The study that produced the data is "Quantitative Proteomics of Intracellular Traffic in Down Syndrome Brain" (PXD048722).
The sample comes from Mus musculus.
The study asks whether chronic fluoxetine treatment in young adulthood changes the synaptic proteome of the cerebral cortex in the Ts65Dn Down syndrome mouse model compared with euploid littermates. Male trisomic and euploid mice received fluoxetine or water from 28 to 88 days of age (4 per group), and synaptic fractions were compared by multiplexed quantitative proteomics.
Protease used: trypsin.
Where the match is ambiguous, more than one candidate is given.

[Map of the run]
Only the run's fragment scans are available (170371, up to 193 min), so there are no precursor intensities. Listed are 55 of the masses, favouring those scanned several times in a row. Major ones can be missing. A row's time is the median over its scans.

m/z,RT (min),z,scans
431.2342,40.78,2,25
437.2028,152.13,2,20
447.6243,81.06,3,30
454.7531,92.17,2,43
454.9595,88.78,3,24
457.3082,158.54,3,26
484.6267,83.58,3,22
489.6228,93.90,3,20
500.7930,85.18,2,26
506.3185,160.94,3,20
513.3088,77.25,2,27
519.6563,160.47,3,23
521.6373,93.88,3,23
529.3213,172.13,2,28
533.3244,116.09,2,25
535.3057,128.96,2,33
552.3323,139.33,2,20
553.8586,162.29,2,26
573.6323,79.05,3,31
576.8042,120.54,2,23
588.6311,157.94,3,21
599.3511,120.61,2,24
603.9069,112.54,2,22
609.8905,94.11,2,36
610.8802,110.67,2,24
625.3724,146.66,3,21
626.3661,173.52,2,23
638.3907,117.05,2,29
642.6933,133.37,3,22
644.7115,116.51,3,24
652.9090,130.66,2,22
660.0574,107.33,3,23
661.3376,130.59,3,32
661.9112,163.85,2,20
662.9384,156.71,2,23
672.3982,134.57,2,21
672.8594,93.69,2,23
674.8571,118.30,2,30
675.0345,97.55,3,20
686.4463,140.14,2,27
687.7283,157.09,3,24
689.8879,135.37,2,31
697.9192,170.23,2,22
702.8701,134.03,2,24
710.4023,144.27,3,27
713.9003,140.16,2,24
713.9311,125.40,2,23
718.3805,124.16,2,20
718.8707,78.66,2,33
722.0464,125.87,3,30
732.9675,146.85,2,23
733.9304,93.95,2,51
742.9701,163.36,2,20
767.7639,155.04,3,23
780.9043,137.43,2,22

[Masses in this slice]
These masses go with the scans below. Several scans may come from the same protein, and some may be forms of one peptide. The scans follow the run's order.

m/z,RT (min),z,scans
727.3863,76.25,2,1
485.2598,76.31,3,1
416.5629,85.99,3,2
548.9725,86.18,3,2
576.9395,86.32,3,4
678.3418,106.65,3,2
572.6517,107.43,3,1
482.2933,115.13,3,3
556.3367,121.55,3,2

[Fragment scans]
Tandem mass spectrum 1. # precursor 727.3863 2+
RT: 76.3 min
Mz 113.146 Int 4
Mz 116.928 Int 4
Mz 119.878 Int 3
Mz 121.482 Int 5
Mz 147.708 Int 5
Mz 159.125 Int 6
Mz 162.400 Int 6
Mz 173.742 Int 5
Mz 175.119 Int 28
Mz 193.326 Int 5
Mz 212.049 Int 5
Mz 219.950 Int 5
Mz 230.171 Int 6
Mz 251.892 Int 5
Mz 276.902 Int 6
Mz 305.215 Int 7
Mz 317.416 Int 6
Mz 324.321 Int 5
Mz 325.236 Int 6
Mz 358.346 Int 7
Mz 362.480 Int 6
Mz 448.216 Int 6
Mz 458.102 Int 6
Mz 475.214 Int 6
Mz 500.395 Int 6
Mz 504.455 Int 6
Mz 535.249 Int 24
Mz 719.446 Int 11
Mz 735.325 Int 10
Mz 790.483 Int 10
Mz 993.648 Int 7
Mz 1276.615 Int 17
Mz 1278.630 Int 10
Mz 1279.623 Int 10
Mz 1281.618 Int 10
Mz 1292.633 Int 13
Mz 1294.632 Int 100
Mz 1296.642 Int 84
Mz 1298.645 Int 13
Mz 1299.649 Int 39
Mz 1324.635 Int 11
Annotation:
175.119  y1
305.215  cleaved tag
448.216  y4
535.249  y5
719.446  b3
735.325  y7
790.483  b4
Match: (ac)-MLK(tmtpro)AESSGER
Match confidence: firm
Other candidates: nothing close
Protein: Neurabin-1 (Ppp1r9a, H3BJD6)

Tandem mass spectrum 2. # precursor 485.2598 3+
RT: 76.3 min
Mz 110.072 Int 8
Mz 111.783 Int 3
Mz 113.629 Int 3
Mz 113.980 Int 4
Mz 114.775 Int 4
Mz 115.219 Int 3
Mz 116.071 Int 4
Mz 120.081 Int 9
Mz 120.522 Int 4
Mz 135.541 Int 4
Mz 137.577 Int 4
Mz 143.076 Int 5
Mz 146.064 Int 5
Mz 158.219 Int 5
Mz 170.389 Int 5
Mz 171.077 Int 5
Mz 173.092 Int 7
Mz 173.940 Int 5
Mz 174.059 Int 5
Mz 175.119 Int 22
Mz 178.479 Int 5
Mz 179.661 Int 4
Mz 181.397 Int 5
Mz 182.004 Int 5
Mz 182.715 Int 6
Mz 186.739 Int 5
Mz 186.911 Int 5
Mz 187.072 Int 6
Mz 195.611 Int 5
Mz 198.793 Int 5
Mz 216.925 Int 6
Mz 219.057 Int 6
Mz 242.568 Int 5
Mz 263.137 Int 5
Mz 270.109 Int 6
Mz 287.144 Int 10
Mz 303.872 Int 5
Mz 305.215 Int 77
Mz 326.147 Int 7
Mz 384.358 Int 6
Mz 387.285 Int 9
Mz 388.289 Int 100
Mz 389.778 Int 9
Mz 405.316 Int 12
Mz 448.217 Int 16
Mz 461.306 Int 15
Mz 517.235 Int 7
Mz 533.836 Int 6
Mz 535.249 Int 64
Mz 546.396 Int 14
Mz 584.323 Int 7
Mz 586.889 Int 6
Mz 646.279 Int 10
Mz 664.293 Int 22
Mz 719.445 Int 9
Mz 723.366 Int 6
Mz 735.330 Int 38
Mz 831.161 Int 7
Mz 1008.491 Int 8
The same neutral mass as scan 1, at another charge and at about the same time. Recurring here: that scan's b3, y1, y4, y5 and y7.
Annotation:
146.064  a1
174.059  b1
175.119  y1
287.144  b2
305.215  cleaved tag
448.217  y4
517.235  y5-18
535.249  y5
584.323  y8^2+
646.279  y6-18
664.293  y6
719.445  b3
735.330  y7
Match: (ac)-MLK(tmtpro)AESSGER
Match confidence: firm
Other candidates: nothing close
Protein: Neurabin-1 (Ppp1r9a, H3BJD6)

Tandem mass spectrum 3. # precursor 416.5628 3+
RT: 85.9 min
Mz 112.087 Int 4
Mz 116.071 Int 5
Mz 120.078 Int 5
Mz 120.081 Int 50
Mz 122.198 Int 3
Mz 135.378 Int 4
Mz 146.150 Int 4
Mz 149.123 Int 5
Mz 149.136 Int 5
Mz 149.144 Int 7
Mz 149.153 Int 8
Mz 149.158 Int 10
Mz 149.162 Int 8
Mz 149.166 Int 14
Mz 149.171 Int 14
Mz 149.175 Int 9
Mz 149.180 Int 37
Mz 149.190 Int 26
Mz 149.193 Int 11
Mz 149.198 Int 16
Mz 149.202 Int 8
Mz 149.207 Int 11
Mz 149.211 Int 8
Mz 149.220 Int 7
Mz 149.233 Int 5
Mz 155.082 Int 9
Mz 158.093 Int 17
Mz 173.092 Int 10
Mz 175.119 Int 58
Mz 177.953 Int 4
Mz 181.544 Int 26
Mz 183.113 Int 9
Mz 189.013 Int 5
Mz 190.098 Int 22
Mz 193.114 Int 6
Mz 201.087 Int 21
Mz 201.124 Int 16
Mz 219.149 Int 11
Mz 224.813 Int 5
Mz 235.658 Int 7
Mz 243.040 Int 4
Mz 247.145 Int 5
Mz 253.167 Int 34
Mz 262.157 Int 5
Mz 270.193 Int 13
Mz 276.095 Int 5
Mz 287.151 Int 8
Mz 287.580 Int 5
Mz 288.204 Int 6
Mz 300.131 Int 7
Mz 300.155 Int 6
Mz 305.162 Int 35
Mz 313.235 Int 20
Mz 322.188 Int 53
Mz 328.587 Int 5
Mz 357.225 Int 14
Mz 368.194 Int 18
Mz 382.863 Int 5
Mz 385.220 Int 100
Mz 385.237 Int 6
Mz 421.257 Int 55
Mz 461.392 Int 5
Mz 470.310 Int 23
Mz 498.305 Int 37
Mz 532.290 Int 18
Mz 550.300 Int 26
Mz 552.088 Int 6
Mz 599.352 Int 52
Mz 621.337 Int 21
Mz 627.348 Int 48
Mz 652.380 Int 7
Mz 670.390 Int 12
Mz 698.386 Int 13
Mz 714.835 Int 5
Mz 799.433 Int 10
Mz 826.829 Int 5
Annotation:
112.087  imm R-17
120.081  imm F
158.093  y1-17
173.092  internal-EA-28
175.119  y1
193.114  b3^2+
201.087  internal-EA
219.149  internal-VF-28
247.145  internal-VF
253.167  b2-17
270.193  b2
300.155  internal-AEV
305.162  y2-17
322.188  y2
357.225  a3
368.194  b3-17
385.220  b3
421.257  y3
470.310  a4
498.305  b4
532.290  y4-18
550.300  y4
599.352  a5
621.337  y5
627.348  b5
670.390  a6
698.386  b6
Match: IRDLEAEVFR
Match confidence: firm
Other candidates: nothing close
Protein: Neurabin-1 (Ppp1r9a, H3BJD6)

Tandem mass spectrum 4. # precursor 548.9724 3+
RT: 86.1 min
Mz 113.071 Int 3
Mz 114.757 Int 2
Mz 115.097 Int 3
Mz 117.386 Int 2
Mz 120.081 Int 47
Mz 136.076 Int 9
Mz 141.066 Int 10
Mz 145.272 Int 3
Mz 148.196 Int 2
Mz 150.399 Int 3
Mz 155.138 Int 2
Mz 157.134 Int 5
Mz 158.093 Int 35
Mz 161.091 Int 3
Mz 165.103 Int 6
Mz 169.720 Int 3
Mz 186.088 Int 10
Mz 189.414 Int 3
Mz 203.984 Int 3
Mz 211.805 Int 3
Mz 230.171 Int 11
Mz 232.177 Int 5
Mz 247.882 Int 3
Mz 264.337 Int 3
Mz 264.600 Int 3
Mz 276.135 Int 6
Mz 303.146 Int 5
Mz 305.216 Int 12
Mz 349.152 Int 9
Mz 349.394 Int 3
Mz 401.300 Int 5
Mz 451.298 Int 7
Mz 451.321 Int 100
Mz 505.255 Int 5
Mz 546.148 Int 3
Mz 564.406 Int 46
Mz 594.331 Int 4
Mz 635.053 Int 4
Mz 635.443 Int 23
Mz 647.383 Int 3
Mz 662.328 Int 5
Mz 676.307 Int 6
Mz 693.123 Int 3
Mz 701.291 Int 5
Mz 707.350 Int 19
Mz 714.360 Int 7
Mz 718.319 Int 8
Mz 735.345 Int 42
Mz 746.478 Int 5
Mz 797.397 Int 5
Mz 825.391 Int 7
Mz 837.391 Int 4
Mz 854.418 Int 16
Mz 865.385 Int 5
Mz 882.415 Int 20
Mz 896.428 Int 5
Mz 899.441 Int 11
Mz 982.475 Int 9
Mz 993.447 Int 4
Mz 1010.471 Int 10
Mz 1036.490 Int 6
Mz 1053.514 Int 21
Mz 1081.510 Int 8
Annotation:
120.081  imm F
136.076  imm Y
158.093  a2
186.088  b2
276.135  internal-FQ
305.216  cleaved tag
349.152  b3
451.321  y1
505.255  b4
564.406  y2
635.443  y3
707.350  a6
718.319  b6-17
735.345  b6
746.478  y4-17
854.418  a7
865.385  b7-17
882.415  b7
982.475  a8
993.447  b8-17
1010.471  b8
1053.514  a9
1081.510  b9
Match: NAYRTEFQALK(tmtpro)
Match confidence: firm
Other candidates: nothing close
Protein: Neurabin-1 (Ppp1r9a, H3BJD6)

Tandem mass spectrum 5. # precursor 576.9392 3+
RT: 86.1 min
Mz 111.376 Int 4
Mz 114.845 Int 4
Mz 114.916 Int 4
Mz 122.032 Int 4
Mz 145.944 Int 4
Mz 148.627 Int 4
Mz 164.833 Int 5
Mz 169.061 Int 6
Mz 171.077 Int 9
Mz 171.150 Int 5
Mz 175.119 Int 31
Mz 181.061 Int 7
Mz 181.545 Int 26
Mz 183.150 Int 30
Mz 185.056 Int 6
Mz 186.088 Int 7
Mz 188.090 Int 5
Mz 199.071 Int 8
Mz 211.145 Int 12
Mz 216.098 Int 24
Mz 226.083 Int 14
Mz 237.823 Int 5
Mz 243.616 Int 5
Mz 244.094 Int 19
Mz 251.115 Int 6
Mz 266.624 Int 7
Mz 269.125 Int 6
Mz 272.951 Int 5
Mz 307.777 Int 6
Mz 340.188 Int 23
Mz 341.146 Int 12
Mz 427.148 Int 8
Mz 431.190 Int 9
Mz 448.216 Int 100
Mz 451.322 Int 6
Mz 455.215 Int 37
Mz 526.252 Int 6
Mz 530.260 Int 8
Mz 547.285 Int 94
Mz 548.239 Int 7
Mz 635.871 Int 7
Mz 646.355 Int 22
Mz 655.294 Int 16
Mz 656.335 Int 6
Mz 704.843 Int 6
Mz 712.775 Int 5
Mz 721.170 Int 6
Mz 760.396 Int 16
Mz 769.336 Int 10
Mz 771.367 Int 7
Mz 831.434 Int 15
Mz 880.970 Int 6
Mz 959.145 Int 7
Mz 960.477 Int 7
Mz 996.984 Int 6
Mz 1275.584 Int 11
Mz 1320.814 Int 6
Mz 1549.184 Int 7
Annotation:
175.119  y1
183.150  internal-PL-28
186.088  internal-AN
211.145  internal-PL
216.098  a2
226.083  b2-18
244.094  b2
340.188  internal-EPL
341.146  b3
431.190  y4-17
448.216  y4
455.215  internal-PLED
526.252  internal-PLEDA
530.260  y5-17
547.285  y5
646.355  y6
655.294  internal-PLEDAE
760.396  y7
769.336  b7
831.434  y8
960.477  y9
1275.584  y12
Match: NEPLEDAEANVVGSER
Match confidence: firm
Other candidates: nothing close
Protein: Neurabin-1 (Ppp1r9a, H3BJD6)

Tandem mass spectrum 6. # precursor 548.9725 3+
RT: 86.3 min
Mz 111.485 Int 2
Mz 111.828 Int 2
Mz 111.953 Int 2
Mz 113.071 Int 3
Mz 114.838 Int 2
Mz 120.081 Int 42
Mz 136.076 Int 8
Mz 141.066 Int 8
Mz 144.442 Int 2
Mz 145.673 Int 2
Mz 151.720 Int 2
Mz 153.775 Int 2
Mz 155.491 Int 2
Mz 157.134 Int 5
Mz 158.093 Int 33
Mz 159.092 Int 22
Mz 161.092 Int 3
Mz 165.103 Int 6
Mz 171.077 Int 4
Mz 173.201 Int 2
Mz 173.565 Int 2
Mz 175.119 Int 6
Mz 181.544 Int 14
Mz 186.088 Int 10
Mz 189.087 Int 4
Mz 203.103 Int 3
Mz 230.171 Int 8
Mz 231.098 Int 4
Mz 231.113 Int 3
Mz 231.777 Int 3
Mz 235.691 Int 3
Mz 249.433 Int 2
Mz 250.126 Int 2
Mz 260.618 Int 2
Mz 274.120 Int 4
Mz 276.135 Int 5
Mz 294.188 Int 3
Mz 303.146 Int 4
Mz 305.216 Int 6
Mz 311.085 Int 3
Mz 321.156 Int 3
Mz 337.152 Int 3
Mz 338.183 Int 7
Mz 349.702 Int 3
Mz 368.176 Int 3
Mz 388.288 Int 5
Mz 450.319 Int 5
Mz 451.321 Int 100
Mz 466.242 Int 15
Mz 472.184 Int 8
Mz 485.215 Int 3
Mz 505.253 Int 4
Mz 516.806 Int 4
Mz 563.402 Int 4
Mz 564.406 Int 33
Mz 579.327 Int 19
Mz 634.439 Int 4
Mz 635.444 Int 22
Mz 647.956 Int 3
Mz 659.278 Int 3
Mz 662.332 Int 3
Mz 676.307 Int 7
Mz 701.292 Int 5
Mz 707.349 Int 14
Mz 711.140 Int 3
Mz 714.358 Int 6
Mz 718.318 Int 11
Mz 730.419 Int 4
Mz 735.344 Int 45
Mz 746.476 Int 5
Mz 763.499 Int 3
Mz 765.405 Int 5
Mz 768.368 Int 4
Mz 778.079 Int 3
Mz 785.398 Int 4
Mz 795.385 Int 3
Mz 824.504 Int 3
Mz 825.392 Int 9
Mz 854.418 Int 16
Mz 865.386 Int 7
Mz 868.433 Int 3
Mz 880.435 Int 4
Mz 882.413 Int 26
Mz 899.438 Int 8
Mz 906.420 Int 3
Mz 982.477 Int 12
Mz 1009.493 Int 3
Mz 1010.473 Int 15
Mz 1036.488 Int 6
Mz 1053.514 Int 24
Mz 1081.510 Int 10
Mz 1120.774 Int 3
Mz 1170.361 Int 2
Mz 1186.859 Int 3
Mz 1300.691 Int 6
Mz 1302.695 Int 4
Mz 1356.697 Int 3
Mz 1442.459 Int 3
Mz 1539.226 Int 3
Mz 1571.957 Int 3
Same precursor as scan 4 and at about the same time. Recurring here: that scan's b4, b6, b7, b8, b9, y1, y2 and y3.
Annotation:
120.081  imm F
136.076  imm Y
158.093  a2
186.088  b2
203.103  internal-TE-28
231.098  internal-TE
276.135  internal-FQ
305.216  cleaved tag
321.156  a3
368.176  b6^2+
451.321  y1
505.253  b4
564.406  y2
635.444  y3
707.349  a6
718.318  b6-17
730.419  y9^2+
735.344  b6
746.476  y4-17
763.499  y4
854.418  a7
865.386  b7-17
882.413  b7
982.477  a8
1010.473  b8
1053.514  a9
1081.510  b9
Match: NAYRTEFQALK(tmtpro)
Match confidence: firm
Other candidates: nothing close
Protein: Neurabin-1 (Ppp1r9a, H3BJD6)

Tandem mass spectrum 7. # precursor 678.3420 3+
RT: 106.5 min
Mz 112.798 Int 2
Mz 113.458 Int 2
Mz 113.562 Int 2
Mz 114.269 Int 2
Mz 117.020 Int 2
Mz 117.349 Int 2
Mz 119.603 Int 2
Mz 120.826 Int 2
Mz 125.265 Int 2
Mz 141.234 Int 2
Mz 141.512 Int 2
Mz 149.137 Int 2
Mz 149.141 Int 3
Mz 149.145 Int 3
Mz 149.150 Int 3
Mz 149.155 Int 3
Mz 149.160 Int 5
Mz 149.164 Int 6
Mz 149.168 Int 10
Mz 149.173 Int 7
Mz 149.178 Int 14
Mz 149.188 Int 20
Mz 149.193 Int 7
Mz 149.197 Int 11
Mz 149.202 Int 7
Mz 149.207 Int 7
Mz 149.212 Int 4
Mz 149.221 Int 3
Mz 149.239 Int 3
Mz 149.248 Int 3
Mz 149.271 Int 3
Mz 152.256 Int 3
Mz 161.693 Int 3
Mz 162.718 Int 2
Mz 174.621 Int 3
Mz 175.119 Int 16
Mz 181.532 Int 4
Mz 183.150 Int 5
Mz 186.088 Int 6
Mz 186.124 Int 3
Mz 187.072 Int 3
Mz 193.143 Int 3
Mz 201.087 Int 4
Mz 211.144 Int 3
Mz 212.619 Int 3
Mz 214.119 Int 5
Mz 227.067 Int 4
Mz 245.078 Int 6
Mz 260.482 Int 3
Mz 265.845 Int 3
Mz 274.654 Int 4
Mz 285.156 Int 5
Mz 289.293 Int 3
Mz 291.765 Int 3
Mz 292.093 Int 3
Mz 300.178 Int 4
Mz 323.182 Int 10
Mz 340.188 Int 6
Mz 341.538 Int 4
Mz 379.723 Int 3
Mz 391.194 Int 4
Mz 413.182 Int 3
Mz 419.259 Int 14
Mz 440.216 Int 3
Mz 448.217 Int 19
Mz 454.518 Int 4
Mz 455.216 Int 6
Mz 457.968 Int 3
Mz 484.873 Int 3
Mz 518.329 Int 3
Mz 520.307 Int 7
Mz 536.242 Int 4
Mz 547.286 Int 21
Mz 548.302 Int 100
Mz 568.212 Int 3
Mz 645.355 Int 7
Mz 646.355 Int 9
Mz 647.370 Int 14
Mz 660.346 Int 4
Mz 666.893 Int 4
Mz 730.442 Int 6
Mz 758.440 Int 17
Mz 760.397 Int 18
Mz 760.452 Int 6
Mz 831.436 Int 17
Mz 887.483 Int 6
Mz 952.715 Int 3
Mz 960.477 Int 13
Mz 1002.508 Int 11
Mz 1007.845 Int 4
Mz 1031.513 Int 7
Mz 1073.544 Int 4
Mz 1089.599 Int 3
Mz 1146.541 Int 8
Compared with scan 5, this peptide measures about 304.21 Da heavier. Recurring here: scan 5's y1, y4, y5, y6, y7, y8 and y9. Moved by the same mass: that scan's b2 to 548.302, b3 to 645.355, b7 to 1073.544.
Annotation:
175.119  y1
183.150  internal-PL-28
186.088  internal-AN
186.124  internal-NV-28
187.072  internal-DA
201.087  internal-AE
211.144  internal-PL
214.119  internal-NV
227.067  internal-ED-18
245.078  internal-ED
285.156  internal-ANV
340.188  internal-EPL
391.194  y3
419.259  b1
448.217  y4
455.216  internal-PLED
520.307  a2
547.286  y5
548.302  b2
645.355  b3
646.355  y6
730.442  a4
758.440  b4
760.397  y7
831.436  y8
887.483  b5
960.477  y9
1002.508  b6
1031.513  y10
1073.544  b7
1146.541  y11
Match: (tmtpro)-NEPLEDAEANVVGSER
Match confidence: firm
Other candidates: nothing close
Protein: Neurabin-1 (Ppp1r9a, H3BJD6)

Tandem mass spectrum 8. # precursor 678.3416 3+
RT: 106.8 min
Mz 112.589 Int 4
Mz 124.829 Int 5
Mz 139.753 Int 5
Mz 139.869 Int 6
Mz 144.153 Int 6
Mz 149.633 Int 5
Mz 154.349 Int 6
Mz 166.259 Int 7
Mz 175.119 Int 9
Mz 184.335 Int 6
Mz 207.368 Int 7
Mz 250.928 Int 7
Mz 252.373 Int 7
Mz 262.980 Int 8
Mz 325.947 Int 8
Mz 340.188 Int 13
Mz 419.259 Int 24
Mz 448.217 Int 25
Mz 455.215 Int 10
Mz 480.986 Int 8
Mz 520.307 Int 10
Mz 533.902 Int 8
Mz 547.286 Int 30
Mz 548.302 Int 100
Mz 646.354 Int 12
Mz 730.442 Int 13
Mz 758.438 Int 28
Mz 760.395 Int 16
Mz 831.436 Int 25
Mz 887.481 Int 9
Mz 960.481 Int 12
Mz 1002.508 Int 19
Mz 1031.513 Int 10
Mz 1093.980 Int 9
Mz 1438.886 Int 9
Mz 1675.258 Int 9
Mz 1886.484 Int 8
The same precursor as scan 7 and at about the same time. Recurring here: scan 7's y1, y4, y5, y6, y7, y8, y9 and y10.
Annotation:
175.119  y1
340.188  internal-EPL
419.259  b1
448.217  y4
455.215  internal-PLED
520.307  a2
547.286  y5
548.302  b2
646.354  y6
730.442  a4
758.438  b4
760.395  y7
831.436  y8
887.481  b5
960.481  y9
1002.508  b6
1031.513  y10
Match: (tmtpro)-NEPLEDAEANVVGSER
Match confidence: firm
Other candidates: nothing close
Protein: Neurabin-1 (Ppp1r9a, H3BJD6)

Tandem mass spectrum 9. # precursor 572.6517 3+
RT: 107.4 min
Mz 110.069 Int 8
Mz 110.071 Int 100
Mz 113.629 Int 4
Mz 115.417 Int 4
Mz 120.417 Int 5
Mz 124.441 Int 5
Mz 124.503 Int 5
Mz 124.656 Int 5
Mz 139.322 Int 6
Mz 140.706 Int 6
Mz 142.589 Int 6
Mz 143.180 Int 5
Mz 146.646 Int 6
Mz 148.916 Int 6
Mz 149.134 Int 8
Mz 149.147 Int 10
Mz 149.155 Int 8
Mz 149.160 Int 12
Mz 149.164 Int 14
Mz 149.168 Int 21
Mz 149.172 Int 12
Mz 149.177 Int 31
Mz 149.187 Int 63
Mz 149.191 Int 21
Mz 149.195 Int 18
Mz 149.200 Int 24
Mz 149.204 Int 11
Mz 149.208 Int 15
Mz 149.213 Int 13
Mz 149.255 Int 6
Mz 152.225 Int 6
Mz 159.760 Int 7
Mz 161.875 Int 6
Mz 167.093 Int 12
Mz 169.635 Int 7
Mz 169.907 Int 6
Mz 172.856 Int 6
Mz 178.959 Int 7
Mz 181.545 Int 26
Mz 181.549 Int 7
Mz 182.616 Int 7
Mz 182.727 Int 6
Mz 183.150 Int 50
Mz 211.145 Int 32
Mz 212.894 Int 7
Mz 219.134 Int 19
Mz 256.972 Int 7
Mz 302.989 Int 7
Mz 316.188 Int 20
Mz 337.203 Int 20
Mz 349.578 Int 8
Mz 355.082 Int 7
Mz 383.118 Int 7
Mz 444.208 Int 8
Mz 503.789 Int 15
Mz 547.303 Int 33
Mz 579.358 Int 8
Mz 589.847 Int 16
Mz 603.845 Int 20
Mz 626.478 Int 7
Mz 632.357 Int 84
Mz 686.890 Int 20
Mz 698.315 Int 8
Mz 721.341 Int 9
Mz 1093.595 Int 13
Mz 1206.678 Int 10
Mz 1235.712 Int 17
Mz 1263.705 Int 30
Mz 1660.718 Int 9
Annotation:
110.071  imm H
219.134  y2
316.188  y3
337.203  b3^2+
503.789  b6^2+
547.303  b7^2+
603.845  b8^2+
632.357  b9^2+
1093.595  b7
1206.678  b8
1235.712  a9
1263.705  b9
Match: (tmtpro)-RPDLYGSLGHPLS
Match confidence: firm
Other candidates: nothing close
Protein: Deaminated glutathione amidase (Nit1, Q8VDK1)

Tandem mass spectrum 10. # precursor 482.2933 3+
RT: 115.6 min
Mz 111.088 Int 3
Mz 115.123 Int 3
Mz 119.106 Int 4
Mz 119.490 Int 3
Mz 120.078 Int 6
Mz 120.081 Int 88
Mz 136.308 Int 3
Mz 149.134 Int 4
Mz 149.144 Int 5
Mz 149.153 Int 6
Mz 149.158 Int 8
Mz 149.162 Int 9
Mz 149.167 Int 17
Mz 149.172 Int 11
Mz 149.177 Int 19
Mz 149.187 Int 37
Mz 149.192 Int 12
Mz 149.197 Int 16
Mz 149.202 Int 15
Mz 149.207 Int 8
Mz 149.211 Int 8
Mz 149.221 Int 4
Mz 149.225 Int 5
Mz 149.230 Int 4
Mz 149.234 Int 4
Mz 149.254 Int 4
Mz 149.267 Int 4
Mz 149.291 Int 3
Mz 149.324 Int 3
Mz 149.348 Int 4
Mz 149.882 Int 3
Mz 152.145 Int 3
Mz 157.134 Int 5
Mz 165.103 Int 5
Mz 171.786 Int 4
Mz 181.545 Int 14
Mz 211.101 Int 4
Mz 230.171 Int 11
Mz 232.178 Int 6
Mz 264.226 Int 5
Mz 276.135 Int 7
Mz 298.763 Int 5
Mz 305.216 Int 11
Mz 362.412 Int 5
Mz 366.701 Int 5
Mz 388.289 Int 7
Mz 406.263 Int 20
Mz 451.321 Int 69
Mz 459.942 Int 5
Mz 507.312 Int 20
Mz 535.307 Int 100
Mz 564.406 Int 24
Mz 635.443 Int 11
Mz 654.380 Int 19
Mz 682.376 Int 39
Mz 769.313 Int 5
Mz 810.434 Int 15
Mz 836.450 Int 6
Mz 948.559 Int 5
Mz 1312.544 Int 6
Against scan 4, the neutral mass is about 200.04 Da lighter. Shared peaks include that scan's y1, y2 and y3. Moved by the same mass: that scan's b6 to 535.307 (b2 here), b7 to 682.376 (b3 here), b8 to 810.434 (b4 here).
Annotation:
120.081  imm F
276.135  internal-FQ
305.216  cleaved tag
406.263  b1
451.321  y1
507.312  a2
535.307  b2
564.406  y2
635.443  y3
654.380  a3
682.376  b3
810.434  b4
Match: (tmtpro)-TEFQALK(tmtpro)
Match confidence: firm
Other candidates: nothing close
Protein: Neurabin-1 (Ppp1r9a, H3BJD6)

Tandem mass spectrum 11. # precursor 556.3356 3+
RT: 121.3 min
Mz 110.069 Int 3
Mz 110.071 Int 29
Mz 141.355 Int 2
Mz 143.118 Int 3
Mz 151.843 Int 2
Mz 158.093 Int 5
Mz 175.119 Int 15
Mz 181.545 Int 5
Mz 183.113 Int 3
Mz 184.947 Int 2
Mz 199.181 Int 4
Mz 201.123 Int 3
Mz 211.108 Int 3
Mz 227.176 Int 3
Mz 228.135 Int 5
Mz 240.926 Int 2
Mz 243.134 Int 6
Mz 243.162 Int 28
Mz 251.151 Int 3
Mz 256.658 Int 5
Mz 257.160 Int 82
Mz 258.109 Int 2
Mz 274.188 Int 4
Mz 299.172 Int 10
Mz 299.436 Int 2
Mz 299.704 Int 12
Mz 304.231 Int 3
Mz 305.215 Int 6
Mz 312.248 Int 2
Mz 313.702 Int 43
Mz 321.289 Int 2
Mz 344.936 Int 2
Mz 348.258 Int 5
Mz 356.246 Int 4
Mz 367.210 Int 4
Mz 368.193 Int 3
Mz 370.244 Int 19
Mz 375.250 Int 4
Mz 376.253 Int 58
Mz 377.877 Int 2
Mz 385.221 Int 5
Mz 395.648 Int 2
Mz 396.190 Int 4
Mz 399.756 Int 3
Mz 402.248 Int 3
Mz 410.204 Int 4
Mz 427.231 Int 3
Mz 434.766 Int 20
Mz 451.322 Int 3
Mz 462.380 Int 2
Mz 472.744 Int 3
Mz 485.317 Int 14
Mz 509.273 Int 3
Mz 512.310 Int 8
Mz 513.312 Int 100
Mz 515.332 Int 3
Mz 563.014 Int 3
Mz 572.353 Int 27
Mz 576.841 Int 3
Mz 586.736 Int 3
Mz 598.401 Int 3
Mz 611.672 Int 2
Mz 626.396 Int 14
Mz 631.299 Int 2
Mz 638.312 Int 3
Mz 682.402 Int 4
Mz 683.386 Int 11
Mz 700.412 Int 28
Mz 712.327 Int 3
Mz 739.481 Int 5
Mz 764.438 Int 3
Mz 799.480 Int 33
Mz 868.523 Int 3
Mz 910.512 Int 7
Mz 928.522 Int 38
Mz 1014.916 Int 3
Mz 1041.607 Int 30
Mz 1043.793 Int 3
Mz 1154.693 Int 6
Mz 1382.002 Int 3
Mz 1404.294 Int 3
Annotation:
110.071  imm H
158.093  y1-17
175.119  y1
199.181  internal-LL-28
227.176  internal-LL
228.135  internal-VQ
243.134  internal-LE
251.151  internal-HL
257.160  b2^2+
274.188  y2
299.172  internal-QGL
305.215  cleaved tag
313.702  b3^2+
348.258  a1
370.244  b4^2+
376.253  b1
385.221  y3-17
402.248  y3
427.231  internal-QGLQ
434.766  b5^2+
485.317  a2
513.312  b2
515.332  y4
572.353  y5
576.841  b8^2+
598.401  a3
626.396  b3
683.386  y6-17
700.412  y6
739.481  b4
799.480  y7
868.523  b5
910.512  y8-18
928.522  y8
1041.607  y9
1154.693  y10
Match: (tmtpro)-AHLLEVQGLQVR
Match confidence: firm
Other candidates: nothing close
Protein: Neurabin-1 (Ppp1r9a, H3BJD6)

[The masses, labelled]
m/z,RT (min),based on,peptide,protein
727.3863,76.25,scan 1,(ac)-MLK(tmtpro)AESSGER,Ppp1r9a
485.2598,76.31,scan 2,(ac)-MLK(tmtpro)AESSGER,Ppp1r9a
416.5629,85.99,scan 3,IRDLEAEVFR,Ppp1r9a
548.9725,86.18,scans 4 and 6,NAYRTEFQALK(tmtpro),Ppp1r9a
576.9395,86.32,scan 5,NEPLEDAEANVVGSER,Ppp1r9a
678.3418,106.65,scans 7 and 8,(tmtpro)-NEPLEDAEANVVGSER,Ppp1r9a
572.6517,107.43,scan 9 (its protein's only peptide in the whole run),(tmtpro)-RPDLYGSLGHPLS,Nit1 (rests on one peptide)
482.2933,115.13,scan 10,(tmtpro)-TEFQALK(tmtpro),Ppp1r9a
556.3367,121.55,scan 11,(tmtpro)-AHLLEVQGLQVR,Ppp1r9a

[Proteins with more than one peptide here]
- Scans 1, 2, 3, 4, 5, 6, 7, 8, 10 and 11: 6 peptides of Neurabin-1 (Ppp1r9a, H3BJD6). These scans cover residues 1-10, 21-31, 342-357 and 799-820 of its 1292 residues.